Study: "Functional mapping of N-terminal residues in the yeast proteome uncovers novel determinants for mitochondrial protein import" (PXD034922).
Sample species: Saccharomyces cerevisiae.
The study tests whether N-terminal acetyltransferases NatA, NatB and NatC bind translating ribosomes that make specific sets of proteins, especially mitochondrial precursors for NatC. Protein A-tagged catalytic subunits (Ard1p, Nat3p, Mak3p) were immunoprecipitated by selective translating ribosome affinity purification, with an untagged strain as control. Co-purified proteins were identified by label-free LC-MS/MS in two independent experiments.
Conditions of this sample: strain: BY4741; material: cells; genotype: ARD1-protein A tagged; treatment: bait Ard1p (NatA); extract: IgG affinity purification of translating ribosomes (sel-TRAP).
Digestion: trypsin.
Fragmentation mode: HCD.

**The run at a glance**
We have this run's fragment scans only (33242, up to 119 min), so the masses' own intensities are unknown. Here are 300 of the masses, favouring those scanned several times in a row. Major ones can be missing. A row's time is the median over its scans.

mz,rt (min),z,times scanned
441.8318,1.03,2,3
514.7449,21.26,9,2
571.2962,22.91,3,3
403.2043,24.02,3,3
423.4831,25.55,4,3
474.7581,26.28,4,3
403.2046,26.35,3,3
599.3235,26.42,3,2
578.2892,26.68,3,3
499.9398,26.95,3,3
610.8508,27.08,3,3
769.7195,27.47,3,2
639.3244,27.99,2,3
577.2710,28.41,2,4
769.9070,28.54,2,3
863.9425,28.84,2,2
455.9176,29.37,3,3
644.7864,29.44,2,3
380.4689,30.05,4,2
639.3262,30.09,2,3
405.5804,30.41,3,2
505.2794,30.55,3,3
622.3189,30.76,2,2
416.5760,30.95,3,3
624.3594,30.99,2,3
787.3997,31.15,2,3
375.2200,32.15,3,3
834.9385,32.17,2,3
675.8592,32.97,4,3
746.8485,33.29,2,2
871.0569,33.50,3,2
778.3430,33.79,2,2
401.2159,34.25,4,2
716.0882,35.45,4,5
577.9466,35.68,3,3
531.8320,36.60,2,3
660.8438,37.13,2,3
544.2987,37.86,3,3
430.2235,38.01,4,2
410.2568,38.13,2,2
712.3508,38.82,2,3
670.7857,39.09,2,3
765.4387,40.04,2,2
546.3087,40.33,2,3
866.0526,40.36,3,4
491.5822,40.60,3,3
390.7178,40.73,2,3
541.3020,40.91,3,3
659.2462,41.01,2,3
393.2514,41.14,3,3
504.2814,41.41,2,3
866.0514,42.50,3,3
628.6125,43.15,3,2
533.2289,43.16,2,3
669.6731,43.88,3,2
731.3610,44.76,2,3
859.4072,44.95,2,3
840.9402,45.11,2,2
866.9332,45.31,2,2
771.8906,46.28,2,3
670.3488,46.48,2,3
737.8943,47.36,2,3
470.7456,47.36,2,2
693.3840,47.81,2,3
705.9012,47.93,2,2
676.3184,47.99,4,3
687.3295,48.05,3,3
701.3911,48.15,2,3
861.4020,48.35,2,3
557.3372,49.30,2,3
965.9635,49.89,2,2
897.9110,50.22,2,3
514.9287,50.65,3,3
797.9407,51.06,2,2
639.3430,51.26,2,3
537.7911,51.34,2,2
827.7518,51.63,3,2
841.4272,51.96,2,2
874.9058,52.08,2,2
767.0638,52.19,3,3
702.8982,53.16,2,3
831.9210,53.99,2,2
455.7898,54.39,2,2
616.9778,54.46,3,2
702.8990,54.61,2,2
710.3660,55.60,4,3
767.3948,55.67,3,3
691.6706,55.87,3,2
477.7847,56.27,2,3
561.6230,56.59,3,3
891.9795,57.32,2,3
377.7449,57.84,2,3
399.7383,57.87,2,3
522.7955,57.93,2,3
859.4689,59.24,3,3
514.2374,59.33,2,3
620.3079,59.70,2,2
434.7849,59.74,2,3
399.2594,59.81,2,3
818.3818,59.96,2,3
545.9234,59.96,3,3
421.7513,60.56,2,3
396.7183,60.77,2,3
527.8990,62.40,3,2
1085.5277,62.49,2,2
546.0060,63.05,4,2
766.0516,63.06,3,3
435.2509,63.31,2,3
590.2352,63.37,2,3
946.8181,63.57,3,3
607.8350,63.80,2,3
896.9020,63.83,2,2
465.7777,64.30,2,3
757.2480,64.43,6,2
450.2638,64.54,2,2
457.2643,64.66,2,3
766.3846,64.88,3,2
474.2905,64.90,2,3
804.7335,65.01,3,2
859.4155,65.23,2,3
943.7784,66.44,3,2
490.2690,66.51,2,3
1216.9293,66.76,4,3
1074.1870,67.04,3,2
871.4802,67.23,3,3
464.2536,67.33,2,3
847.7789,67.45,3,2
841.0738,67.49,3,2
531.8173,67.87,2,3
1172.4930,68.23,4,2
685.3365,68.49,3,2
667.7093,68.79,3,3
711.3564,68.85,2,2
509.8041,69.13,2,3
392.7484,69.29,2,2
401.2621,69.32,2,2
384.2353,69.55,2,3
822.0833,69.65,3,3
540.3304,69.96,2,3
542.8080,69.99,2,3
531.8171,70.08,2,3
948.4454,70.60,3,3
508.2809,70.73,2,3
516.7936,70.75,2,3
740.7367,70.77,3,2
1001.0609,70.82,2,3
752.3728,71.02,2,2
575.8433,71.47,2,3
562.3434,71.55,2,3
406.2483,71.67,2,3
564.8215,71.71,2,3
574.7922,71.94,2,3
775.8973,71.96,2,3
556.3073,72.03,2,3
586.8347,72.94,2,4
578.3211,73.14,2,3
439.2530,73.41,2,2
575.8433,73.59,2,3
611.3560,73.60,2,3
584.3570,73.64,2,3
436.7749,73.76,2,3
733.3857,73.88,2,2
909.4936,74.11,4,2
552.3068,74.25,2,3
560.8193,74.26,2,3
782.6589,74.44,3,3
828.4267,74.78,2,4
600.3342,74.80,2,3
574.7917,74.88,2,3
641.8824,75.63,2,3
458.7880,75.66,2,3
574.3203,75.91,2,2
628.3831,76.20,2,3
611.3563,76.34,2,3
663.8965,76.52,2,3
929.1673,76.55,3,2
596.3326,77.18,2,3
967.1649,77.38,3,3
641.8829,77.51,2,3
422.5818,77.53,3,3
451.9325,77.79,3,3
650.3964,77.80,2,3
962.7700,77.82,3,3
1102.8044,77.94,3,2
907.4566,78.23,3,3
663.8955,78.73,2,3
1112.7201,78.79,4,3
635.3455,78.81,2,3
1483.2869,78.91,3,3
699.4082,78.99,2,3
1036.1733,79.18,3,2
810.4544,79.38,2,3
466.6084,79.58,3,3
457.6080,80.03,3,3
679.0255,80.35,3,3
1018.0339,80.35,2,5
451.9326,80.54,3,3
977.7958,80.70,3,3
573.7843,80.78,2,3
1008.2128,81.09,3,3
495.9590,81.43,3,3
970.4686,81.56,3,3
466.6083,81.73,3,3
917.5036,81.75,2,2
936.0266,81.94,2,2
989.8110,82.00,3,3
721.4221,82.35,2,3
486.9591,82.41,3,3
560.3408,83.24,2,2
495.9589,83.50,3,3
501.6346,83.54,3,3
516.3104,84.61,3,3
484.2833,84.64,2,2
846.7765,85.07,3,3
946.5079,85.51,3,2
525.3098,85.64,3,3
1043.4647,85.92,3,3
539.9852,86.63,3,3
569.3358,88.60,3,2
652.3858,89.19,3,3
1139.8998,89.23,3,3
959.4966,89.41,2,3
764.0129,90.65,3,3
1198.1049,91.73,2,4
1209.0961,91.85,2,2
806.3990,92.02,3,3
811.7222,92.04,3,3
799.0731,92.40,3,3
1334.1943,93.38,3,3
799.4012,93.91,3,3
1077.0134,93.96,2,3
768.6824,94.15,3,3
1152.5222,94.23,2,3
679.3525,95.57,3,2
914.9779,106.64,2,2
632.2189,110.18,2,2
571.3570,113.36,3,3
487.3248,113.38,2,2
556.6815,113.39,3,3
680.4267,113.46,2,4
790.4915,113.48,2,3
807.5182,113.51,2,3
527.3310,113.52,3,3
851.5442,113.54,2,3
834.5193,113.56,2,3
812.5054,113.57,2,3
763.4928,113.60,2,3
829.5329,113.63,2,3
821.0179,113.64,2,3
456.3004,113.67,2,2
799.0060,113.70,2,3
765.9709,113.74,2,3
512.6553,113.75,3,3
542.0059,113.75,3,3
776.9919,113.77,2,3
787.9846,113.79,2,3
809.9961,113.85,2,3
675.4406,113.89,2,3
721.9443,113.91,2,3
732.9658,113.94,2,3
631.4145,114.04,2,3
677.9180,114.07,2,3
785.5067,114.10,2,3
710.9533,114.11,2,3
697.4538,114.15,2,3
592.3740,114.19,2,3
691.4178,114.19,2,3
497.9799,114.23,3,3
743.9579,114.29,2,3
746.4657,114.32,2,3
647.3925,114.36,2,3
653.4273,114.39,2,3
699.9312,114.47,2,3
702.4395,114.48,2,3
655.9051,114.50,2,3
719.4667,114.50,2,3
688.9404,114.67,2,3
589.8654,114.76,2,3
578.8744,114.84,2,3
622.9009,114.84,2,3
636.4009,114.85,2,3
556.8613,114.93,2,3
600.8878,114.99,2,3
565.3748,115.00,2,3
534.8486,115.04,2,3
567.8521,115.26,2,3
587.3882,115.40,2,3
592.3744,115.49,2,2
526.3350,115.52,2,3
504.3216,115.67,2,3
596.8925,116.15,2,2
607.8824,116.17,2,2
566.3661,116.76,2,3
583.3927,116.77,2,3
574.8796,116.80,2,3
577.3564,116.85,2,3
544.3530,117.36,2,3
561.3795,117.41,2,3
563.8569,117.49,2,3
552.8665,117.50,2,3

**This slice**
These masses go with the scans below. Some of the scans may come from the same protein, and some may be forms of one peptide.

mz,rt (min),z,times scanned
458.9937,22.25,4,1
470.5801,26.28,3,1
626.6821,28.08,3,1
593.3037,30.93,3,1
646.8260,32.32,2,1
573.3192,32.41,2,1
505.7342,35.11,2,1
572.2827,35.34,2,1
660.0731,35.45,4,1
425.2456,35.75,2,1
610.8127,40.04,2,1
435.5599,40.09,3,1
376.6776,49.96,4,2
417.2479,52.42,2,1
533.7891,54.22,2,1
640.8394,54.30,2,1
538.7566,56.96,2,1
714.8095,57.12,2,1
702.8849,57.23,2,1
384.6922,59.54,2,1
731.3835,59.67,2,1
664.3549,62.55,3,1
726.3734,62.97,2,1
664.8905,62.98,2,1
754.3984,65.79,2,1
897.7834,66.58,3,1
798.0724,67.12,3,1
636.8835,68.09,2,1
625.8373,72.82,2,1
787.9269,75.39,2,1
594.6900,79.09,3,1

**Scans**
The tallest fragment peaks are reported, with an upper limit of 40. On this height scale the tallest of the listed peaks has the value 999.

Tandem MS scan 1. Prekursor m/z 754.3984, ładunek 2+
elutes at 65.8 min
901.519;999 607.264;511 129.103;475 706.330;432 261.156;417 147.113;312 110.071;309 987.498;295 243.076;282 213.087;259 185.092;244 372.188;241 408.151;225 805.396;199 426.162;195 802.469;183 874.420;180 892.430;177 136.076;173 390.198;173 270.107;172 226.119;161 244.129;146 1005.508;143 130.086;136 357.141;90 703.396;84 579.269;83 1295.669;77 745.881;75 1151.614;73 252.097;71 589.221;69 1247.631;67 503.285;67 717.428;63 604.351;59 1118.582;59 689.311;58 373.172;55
Peak labels:
110.071 → imm(H)
129.103 → y1-18
130.086 → y1-17
147.113 → y1
261.156 → b2
372.188 → b3-18
390.198 → b3
503.285 → b4
745.881 → p-17^2
874.420 → y8-18
892.430 → y8
987.498 → y9-18
1005.508 → y9
1118.582 → y10
1247.631 → y11
Match: IFELIHGFTSSEK
Estimated probability: 0.70
Also possible: another sequence or form, 0.30
Protein: Serine/threonine-protein kinase TOR2 (TOR2, P32600), if the peptide is right

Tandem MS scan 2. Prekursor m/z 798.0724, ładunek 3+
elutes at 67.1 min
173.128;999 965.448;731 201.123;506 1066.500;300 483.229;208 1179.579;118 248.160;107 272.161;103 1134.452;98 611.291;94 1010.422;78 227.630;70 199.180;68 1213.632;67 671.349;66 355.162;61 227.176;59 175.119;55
Peak labels:
175.119 → y1
199.180 → a2
227.176 → b2
355.162 → PQE internal
483.229 → y8^2
611.291 → y5
671.349 → b6
965.448 → y8
1066.500 → y9
1179.579 → y10
1213.632 → b11
Match: ILNAQMIESNVLTPQEMSAFR
Estimated probability: 0.90
Also possible: nothing close
Protein: Suppressor of yeast profilin deletion (SYP1, P25623)

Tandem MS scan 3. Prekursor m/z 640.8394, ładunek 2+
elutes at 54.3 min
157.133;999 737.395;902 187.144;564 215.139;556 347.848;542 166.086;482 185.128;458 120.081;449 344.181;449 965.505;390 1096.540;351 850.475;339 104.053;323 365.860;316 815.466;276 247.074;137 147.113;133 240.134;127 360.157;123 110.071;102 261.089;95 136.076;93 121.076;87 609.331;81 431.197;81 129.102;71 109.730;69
Peak labels:
104.053 → imm(M)
120.081 → imm(F)
157.133 → a2
185.128 → b2
247.074 → MD internal
360.157 → IMD internal
431.197 → b4
609.331 → y5
737.395 → y7
850.475 → y8
965.505 → y9
1096.540 → y10
Match: AIMDLGASVTFR
Estimated probability: 0.90
Also possible: nothing close
Protein: DNA polymerase epsilon catalytic subunit A (POL2, P21951)

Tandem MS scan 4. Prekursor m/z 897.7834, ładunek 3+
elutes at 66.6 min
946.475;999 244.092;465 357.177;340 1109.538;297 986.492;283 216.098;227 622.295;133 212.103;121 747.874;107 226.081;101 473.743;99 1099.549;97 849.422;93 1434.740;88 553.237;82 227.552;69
Peak labels:
212.103 → PN internal
216.098 → a2
226.081 → b2-18
244.092 → b2
357.177 → b3
473.743 → y8^2
622.295 → y5
849.422 → y7
946.475 → y8
1109.538 → y9
Match: NELPLIYHVDVASMYPNIMTTNR
Estimated probability: 0.90
Also possible: nothing close
Protein: DNA polymerase epsilon catalytic subunit A (POL2, P21951)

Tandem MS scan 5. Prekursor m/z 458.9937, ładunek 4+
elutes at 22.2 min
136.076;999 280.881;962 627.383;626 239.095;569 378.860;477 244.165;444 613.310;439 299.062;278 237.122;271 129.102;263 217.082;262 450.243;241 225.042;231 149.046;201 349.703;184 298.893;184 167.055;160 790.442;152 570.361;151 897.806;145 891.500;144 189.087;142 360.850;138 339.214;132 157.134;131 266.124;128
Peak labels:
129.102 → y1-18
136.076 → imm(Y)
157.134 → a2
189.087 → SE-28 internal
217.082 → SE internal
244.165 → y2
266.124 → HQ internal
450.243 → b4
570.361 → y5
613.310 → b5
627.383 → y6
790.442 → y7
891.500 → y8
Match: ALHQYLSETYGPTKPK
Estimated probability: 0.90
Also possible: nothing close
Protein: Pre-mRNA-splicing factor CWC26 (BUD13, P46947)

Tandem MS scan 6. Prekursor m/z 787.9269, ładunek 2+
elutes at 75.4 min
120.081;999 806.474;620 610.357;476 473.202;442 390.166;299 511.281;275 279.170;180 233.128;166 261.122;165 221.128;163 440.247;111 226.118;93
Peak labels:
120.081 → imm(F)
226.118 → PQ internal
233.128 → PY-28 internal
261.122 → PY internal
279.170 → y2
390.166 → PYE internal
440.247 → PQTL internal
610.357 → b6
806.474 → b8
Match: VPQTLAPVPYETFI
Estimated probability: 0.60
Also possible: another sequence or form, 0.40
Protein: Large ribosomal subunit protein eL21A (RPL21A, Q02753) (or a close relative), if the peptide is right

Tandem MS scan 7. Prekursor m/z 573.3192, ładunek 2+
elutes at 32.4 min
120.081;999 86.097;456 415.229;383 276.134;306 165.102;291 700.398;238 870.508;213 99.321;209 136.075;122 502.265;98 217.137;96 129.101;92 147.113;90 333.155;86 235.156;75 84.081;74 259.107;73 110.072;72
Peak labels:
84.081 → imm(K-17)
86.097 → imm(L/I)
120.081 → imm(F)
129.101 → y1-18
147.113 → y1
259.107 → b2-17
276.134 → b2
333.155 → b3
415.229 → y4
502.265 → y5
700.398 → y7
870.508 → y9
Match: FQGIVVSPNGK
Estimated probability: 0.99
Also possible: nothing close
Protein: 18S rRNA aminocarboxypropyltransferase (TSR3, Q12094)

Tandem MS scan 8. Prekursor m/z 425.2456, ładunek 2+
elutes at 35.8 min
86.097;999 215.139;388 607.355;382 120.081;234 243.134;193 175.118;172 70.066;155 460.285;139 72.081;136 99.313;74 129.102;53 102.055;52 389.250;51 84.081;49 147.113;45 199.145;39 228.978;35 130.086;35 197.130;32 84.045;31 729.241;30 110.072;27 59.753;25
Peak labels:
84.045 → imm(E-18)
86.097 → imm(L/I)
102.055 → imm(E)
120.081 → imm(F)
175.118 → y1
215.139 → a2
243.134 → b2
389.250 → y3
460.285 → y4
607.355 → y5
Match: LEFATIR
Estimated probability: 0.75
Also possible: another sequence or form, 0.25
Protein: Proteasome subunit alpha type-3 (PRE9, P23638), if the peptide is right

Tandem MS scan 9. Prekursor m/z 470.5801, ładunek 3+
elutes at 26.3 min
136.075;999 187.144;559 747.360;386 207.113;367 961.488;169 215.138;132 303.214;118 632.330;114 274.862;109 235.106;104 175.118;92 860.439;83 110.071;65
Peak labels:
136.075 → imm(Y)
175.118 → y1
187.144 → TL-28 internal
207.113 → a2
215.138 → TL internal
235.106 → b2
303.214 → y2
632.330 → y5
747.360 → y6
860.439 → y7
961.488 → y8
Match: YATLTIDEAEKR
Estimated probability: 0.99
Also possible: nothing close
Protein: Transcription initiation factor IIF subunit alpha (TFG1, P41895)

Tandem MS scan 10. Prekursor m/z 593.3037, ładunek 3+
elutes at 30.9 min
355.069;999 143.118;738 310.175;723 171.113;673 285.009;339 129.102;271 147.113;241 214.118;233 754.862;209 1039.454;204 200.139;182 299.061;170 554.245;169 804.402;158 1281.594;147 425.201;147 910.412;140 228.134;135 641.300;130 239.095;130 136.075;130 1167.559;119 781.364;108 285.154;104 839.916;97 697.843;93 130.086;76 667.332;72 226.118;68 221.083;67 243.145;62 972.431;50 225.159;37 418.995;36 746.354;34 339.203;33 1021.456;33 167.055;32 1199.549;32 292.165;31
Peak labels:
129.102 → y1-18
130.086 → y1-17
136.075 → imm(Y)
143.118 → a2
147.113 → y1
171.113 → b2
200.139 → NL-28 internal
214.118 → VN internal
228.134 → NL internal
243.145 → NK internal
285.154 → AVN internal
292.165 → y2-18
310.175 → y2
425.201 → y3
554.245 → y4
641.300 → y10^2
667.332 → y5
697.843 → y11^2
746.354 → y12-17^2
754.862 → y12^2
781.364 → y6
804.402 → y13^2
839.916 → y14^2
910.412 → y7
1021.456 → y8-18
1039.454 → y8
1167.559 → y9
1281.594 → y10
Match: VAVNLNKEENIEDYK
Estimated probability: 0.99
Also possible: nothing close
Protein: Nucleolar complex protein 2 (NOC2, P39744)

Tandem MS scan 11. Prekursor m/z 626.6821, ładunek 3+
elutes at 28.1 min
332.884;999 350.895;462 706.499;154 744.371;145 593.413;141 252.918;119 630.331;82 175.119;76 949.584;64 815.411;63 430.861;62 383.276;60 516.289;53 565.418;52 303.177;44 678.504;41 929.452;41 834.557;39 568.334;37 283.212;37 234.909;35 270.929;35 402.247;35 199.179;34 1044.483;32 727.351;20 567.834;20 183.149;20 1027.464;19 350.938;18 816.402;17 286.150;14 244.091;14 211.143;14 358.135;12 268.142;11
Peak labels:
175.119 → y1
199.179 → a2
286.150 → y2-17
303.177 → y2
358.135 → QDN internal
383.276 → b3
402.247 → y3
516.289 → y4
565.418 → a5
567.834 → b10^2
593.413 → b5
630.331 → y5
678.504 → a6
706.499 → b6
727.351 → y6-17
744.371 → y6
815.411 → y7
834.557 → b7
929.452 → y8
949.584 → b8
1027.464 → y9-17
1044.483 → y9
Match: LLRPILQDNANNNVQR
Estimated probability: 0.99
Also possible: nothing close
Protein: DNA polymerase epsilon catalytic subunit A (POL2, P21951)

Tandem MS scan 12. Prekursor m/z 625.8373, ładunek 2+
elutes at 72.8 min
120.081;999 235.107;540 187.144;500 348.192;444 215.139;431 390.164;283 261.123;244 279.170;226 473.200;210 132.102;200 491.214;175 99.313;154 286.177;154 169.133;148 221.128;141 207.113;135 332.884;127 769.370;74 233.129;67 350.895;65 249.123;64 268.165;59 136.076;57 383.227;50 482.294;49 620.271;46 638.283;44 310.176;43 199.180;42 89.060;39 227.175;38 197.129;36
Peak labels:
120.081 → imm(F)
132.102 → y1
136.076 → imm(Y)
187.144 → a2
197.129 → b2-18
215.139 → b2
221.128 → TF-28 internal
233.129 → PY-28 internal
249.123 → TF internal
261.123 → PY internal
268.165 → b3-18
279.170 → y2
286.177 → b3
383.227 → b4
390.164 → PYE internal
482.294 → b5
491.214 → PYET internal
638.283 → PYETF internal
769.370 → y6
Match: TLAPVPYETFI
Estimated probability: 0.99
Also possible: nothing close
Protein: Large ribosomal subunit protein eL21A (RPL21A, Q02753) (or a close relative)

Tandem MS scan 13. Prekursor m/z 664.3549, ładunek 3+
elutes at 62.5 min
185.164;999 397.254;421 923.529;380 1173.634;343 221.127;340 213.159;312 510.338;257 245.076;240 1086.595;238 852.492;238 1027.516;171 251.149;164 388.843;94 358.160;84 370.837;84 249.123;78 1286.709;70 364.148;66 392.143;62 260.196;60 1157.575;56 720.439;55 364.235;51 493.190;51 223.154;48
Peak labels:
185.164 → a2
213.159 → b2
221.127 → TF-28 internal
223.154 → IH-28 internal
245.076 → DE internal
249.123 → TF internal
251.149 → IH internal
260.196 → y2
358.160 → DEL internal
364.148 → TFD internal
364.235 → IHI internal
392.143 → FDE internal
397.254 → y3
493.190 → TFDE internal
510.338 → y4
720.439 → y6-17
852.492 → y7
923.529 → y8
1086.595 → y9
1286.709 → y11
Match: VLTFDELSYADQVIHIK
Estimated probability: 0.99
Also possible: nothing close
Protein: DNA polymerase epsilon catalytic subunit A (POL2, P21951)

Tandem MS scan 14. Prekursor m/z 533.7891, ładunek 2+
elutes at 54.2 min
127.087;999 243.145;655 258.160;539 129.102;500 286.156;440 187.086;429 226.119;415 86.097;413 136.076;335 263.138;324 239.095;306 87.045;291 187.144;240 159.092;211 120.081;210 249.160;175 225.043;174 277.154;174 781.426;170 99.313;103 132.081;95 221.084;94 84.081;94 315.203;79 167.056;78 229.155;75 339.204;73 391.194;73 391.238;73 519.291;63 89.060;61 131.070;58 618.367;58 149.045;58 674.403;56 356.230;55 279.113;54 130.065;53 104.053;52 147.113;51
Peak labels: none
Match: no peptide assigned

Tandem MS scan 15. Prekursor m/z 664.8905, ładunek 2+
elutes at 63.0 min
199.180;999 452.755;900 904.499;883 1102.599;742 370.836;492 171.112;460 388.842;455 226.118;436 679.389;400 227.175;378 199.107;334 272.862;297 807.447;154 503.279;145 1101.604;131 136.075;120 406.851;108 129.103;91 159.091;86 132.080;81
Peak labels:
171.112 → PT-28 internal
199.107 → PT internal
199.180 → a2
226.118 → PQ internal
227.175 → b2
452.755 → y7^2
503.279 → y8^2
679.389 → y5
807.447 → y6
904.499 → y7
1102.599 → y9
Match: LIPTPQFFPLR
Estimated probability: 0.99
Also possible: nothing close
Protein: Nucleolar complex protein 2 (NOC2, P39744)

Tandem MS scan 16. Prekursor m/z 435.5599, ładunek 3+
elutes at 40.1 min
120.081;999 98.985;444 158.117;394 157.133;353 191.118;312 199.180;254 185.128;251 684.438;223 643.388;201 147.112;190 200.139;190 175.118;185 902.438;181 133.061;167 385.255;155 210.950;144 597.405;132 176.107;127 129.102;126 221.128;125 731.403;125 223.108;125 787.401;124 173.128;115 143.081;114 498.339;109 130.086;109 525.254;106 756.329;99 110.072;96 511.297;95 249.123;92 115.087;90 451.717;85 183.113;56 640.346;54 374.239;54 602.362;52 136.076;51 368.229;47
Peak labels:
110.072 → imm(H)
120.081 → imm(F)
129.102 → y1-18
130.086 → y1-17
147.112 → y1
157.133 → a2
185.128 → b2
374.239 → y3
451.717 → y7^2
511.297 → y4
525.254 → y8^2
640.346 → y5
787.401 → y6
902.438 → y7
Match: LAAFDFEHNIK
Estimated probability: 0.99
Also possible: nothing close
Protein: Nucleolar complex protein 2 (NOC2, P39744)

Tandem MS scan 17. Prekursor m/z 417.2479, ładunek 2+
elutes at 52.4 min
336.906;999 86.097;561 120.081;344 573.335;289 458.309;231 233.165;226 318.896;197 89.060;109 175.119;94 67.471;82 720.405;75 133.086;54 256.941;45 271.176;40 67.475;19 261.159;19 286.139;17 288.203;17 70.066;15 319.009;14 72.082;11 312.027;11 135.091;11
Peak labels:
86.097 → imm(L/I)
120.081 → imm(F)
175.119 → y1
233.165 → a2
261.159 → b2
271.176 → y2-17
286.139 → DGL internal
288.203 → y2
458.309 → y4
573.335 → y5
720.405 → y6
Match: LFDGLLR
Estimated probability: 0.99
Also possible: nothing close
Protein: DNA polymerase epsilon catalytic subunit A (POL2, P21951)

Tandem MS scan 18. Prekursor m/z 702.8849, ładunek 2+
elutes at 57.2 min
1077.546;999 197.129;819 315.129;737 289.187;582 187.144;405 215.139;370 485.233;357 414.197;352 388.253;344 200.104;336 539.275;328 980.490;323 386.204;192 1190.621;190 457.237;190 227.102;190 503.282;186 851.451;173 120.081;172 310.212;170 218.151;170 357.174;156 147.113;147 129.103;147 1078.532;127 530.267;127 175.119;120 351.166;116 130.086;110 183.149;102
Peak labels:
120.081 → imm(F)
129.103 → y1-18
130.086 → y1-17
147.113 → y1
187.144 → a2
197.129 → b2-18
215.139 → b2
227.102 → PE internal
310.212 → b3-18
530.267 → y9-18^2
539.275 → y9^2
851.451 → y7
980.490 → y8
1077.546 → y9
1190.621 → y10
Match: ITLPESVFLEEK
Estimated probability: 0.90
Also possible: nothing close
Protein: DNA polymerase epsilon catalytic subunit A (POL2, P21951)

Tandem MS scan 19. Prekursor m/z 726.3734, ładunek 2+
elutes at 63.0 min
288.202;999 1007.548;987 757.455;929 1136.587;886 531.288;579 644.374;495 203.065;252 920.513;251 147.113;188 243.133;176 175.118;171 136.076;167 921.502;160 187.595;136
Peak labels:
136.076 → imm(Y)
175.118 → y1
203.065 → b2
243.133 → IE internal
288.202 → y2
531.288 → y4
644.374 → y5
757.455 → y6
920.513 → y7
1007.548 → y8
1136.587 → y9
Match: SDIESYLIQDLR
Estimated probability: 0.99
Also possible: nothing close
Protein: DNA polymerase epsilon catalytic subunit A (POL2, P21951)

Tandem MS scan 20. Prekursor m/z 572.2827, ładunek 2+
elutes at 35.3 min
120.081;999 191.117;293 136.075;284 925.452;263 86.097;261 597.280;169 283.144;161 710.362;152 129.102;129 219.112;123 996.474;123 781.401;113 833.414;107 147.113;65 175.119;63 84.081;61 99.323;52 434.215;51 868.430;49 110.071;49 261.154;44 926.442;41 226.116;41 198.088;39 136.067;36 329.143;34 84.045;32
Peak labels:
86.097 → imm(L/I)
120.081 → imm(F)
136.075 → imm(Y)
175.119 → y1
191.117 → a2
219.112 → b2
434.215 → y4
597.280 → y5
710.362 → b7
781.401 → y7
868.430 → y8
925.452 → y9
996.474 → y10
Match: FAGSAIYMGAR
Estimated probability: 0.99
Also possible: nothing close
Protein: 1,3-beta-glucan synthase component FKS1 (FKS1, P38631)

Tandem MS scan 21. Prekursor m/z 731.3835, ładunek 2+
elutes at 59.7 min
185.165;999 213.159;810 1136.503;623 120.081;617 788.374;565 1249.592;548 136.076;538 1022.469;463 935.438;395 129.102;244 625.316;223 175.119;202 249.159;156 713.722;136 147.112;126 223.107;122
Peak labels:
120.081 → imm(F)
136.076 → imm(Y)
175.119 → y1
185.165 → a2
213.159 → b2
625.316 → y5
788.374 → y6
935.438 → y7
1022.469 → y8
1136.503 → y9
1249.592 → y10
Match: VILNSFYGYVMR
Estimated probability: 0.99
Also possible: nothing close
Protein: DNA polymerase epsilon catalytic subunit A (POL2, P21951)

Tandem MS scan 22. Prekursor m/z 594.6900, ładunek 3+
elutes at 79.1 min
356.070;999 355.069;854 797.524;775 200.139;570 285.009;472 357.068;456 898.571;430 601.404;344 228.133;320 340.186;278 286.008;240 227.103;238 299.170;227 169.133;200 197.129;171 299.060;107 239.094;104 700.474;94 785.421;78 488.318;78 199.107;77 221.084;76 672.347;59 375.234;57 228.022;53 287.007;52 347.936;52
Peak labels:
169.133 → PV-28 internal
197.129 → PV internal
199.107 → TP internal
200.139 → a2
227.103 → PE internal
228.133 → b2
299.170 → b3
340.186 → PEL internal
375.234 → y3
488.318 → y4
601.404 → y5
700.474 → y6
785.421 → b7
797.524 → y7
898.571 → y8
Match: NIAFPELVTPVIISLR
Estimated probability: 0.99
Also possible: nothing close
Protein: Nucleolar complex protein 2 (NOC2, P39744)

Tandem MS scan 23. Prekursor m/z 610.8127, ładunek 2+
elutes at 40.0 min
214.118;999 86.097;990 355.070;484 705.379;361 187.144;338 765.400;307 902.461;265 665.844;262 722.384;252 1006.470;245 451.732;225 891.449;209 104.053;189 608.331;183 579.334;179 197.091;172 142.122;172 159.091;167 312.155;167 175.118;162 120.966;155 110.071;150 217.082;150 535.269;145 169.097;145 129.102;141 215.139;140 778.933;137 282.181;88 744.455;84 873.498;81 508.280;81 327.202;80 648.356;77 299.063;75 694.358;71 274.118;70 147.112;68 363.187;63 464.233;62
Peak labels:
86.097 → imm(L/I)
129.102 → y1-18
147.112 → y1
159.091 → imm(W)
187.144 → a2
215.139 → b2
312.155 → b3-18
363.187 → y3
464.233 → y4
535.269 → y5
648.356 → y6
705.379 → y7
891.449 → y8
1006.470 → y9
Match: LTDWGLATTDK
Estimated probability: 0.99
Also possible: nothing close
Protein: Serine/threonine-protein kinase KSP1 (KSP1, P38691)

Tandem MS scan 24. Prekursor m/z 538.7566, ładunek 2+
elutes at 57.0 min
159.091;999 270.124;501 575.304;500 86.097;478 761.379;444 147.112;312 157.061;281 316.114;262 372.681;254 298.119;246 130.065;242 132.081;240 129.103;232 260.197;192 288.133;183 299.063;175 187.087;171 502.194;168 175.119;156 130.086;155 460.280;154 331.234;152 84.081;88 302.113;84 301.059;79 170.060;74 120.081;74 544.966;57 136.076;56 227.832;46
Peak labels:
84.081 → imm(K-17)
86.097 → imm(L/I)
129.103 → y1-18
130.086 → y1-17
147.112 → y1
159.091 → imm(W)
260.197 → y2
288.133 → a2
298.119 → b2-18
302.113 → WD internal
316.114 → DEA internal
331.234 → y3
372.681 → y6-17^2
460.280 → y4
502.194 → WDEA internal
575.304 → y5
761.379 → y6
Match: EWWDEALK
Estimated probability: 0.99
Also possible: nothing close
Protein: DNA polymerase epsilon catalytic subunit A (POL2, P21951)

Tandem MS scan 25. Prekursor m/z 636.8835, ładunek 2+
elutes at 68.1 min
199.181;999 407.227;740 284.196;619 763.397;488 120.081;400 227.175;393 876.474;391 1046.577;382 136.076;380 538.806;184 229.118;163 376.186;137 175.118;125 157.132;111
Peak labels:
136.076 → imm(Y)
199.181 → a2
227.175 → b2
229.118 → LD internal
284.196 → b3
407.227 → y3
763.397 → y7
876.474 → y8
1046.577 → y10
Match: LIGILGALDPYK
Estimated probability: 0.90
Also possible: nothing close
Protein: Serine/threonine-protein kinase TOR2 (TOR2, P32600)

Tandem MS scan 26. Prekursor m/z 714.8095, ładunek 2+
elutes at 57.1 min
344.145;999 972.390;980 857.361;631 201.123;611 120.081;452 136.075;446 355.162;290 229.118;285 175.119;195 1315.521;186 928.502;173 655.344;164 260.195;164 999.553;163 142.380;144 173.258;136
Peak labels:
120.081 → imm(F)
175.119 → y1
201.123 → a2
229.118 → b2
344.145 → b3
857.361 → y7
972.390 → y8
1315.521 → y11
Match: IDDIDSMMGFER
Estimated probability: 0.99
Also possible: nothing close
Protein: DNA polymerase epsilon catalytic subunit A (POL2, P21951)

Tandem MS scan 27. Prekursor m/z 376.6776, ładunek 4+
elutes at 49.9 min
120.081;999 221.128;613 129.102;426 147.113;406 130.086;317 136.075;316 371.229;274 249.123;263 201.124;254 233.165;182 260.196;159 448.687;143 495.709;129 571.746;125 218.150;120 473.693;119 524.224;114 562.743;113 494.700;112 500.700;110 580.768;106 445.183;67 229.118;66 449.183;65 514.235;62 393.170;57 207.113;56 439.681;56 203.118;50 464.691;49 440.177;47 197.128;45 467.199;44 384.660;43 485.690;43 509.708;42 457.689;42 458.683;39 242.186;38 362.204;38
Peak labels: none
Match: no confident match

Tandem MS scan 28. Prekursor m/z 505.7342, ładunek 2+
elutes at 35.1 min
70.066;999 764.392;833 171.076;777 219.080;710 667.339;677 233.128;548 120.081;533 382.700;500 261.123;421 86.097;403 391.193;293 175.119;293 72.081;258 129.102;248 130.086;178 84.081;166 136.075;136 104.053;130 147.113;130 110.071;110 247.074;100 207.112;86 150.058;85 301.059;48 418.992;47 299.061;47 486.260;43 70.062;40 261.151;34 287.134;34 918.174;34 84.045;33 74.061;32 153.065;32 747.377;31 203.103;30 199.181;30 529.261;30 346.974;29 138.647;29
Peak labels:
70.066 → imm(P)
84.045 → imm(E-18)
86.097 → imm(L/I)
104.053 → imm(M)
136.075 → imm(Y)
175.119 → y1
219.080 → a2
233.128 → PY-28 internal
247.074 → b2
261.123 → PY internal
287.134 → y2-17
382.700 → y6^2
391.193 → y3
667.339 → y5
764.392 → y6
Match: DMPYISER
Estimated probability: 0.90
Also possible: nothing close
Protein: Protein SOF1 (SOF1, P33750)

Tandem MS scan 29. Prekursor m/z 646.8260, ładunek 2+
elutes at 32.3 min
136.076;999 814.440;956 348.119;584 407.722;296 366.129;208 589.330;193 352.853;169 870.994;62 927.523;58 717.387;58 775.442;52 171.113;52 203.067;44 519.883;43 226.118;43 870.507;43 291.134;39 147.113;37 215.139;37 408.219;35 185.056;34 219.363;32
Peak labels:
136.076 → imm(Y)
147.113 → y1
171.113 → GL internal
185.056 → b2-18
203.067 → b2
226.118 → PQ internal
348.119 → b3-18
366.129 → b3
407.722 → y8^2
589.330 → y6
717.387 → y7
814.440 → y8
927.523 → y9
Match: DSYLPQGSQGLK
Estimated probability: 0.99
Also possible: nothing close
Protein: DNA polymerase epsilon catalytic subunit A (POL2, P21951)

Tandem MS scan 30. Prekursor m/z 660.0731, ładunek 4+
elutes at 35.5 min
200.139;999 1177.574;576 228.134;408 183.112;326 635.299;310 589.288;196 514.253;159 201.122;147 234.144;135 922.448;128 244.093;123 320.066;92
Peak labels:
183.112 → LS-18 internal
200.139 → a2
201.122 → LS internal
228.134 → b2
234.144 → y2
244.093 → NE internal
589.288 → y12^2
635.299 → y6
922.448 → y9
1177.574 → y12
Match: NLETNELSHAITHPSASSITGNESK
Estimated probability: 0.60
Also possible: another sequence or form, 0.40
Protein: Pre-mRNA-splicing factor CWC26 (BUD13, P46947), if the peptide is right

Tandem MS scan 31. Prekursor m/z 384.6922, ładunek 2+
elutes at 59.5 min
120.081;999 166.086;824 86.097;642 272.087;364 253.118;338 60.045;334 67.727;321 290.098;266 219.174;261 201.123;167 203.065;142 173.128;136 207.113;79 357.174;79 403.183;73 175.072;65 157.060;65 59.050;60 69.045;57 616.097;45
Peak labels:
60.045 → a1
86.097 → imm(L/I)
120.081 → imm(F)
166.086 → y1
173.128 → SI-28 internal
175.072 → a2
201.123 → SI internal
203.065 → b2
253.118 → y2
272.087 → b3-18
290.098 → b3
403.183 → b4
Match: SDSIISF
Estimated probability: 0.99
Also possible: nothing close
Protein: Large ribosomal subunit protein P1B (RPP1B, P10622)

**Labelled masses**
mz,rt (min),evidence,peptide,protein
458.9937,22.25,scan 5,ALHQYLSETYGPTKPK,BUD13
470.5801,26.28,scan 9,YATLTIDEAEKR,TFG1
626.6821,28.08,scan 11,LLRPILQDNANNNVQR,POL2
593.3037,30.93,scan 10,VAVNLNKEENIEDYK,NOC2
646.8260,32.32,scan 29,DSYLPQGSQGLK,POL2
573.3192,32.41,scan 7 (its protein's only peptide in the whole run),FQGIVVSPNGK,TSR3 (rests on one peptide)
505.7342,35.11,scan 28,DMPYISER,SOF1
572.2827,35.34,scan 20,FAGSAIYMGAR,FKS1
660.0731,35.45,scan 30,NLETNELSHAITHPSASSITGNESK (uncertain),"BUD13, if the peptide is right"
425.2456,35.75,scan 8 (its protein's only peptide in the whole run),LEFATIR (uncertain),"PRE9, if the peptide is right (rests on one peptide)"
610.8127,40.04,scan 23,LTDWGLATTDK,KSP1
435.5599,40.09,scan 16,LAAFDFEHNIK,NOC2
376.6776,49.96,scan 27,unknown,-
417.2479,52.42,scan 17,LFDGLLR,POL2
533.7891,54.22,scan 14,unknown,-
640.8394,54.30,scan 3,AIMDLGASVTFR,POL2
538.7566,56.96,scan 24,EWWDEALK,POL2
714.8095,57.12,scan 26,IDDIDSMMGFER,POL2
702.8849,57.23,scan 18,ITLPESVFLEEK,POL2
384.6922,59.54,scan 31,SDSIISF,RPP1B
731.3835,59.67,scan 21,VILNSFYGYVMR,POL2
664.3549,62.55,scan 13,VLTFDELSYADQVIHIK,POL2
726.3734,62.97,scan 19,SDIESYLIQDLR,POL2
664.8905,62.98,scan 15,LIPTPQFFPLR,NOC2
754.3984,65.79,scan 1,IFELIHGFTSSEK (uncertain),"TOR2, if the peptide is right"
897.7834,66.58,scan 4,NELPLIYHVDVASMYPNIMTTNR,POL2
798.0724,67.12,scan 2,ILNAQMIESNVLTPQEMSAFR,SYP1
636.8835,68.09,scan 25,LIGILGALDPYK,TOR2
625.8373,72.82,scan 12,TLAPVPYETFI,RPL21A (or a close relative)
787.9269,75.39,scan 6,VPQTLAPVPYETFI (uncertain),"RPL21A (or a close relative), if the peptide is right"
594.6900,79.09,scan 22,NIAFPELVTPVIISLR,NOC2

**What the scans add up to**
- Scans 3, 4, 11, 13, 17, 18, 19, 21, 24, 26 and 29: 11 peptides of DNA polymerase epsilon catalytic subunit A (POL2, P21951). These scans cover residues 43-54, 205-220, 429-440, 631-653, 720-736, 825-836, 1400-1411, 1437-1448, 1797-1804, 1827-1833 and 2152-2163 of its 2222 residues.
- Scans 10, 15, 16 and 22: 4 peptides of Nucleolar complex protein 2 (NOC2, P39744). These scans cover residues 208-222, 485-495, 538-548 and 581-596 of its 710 residues.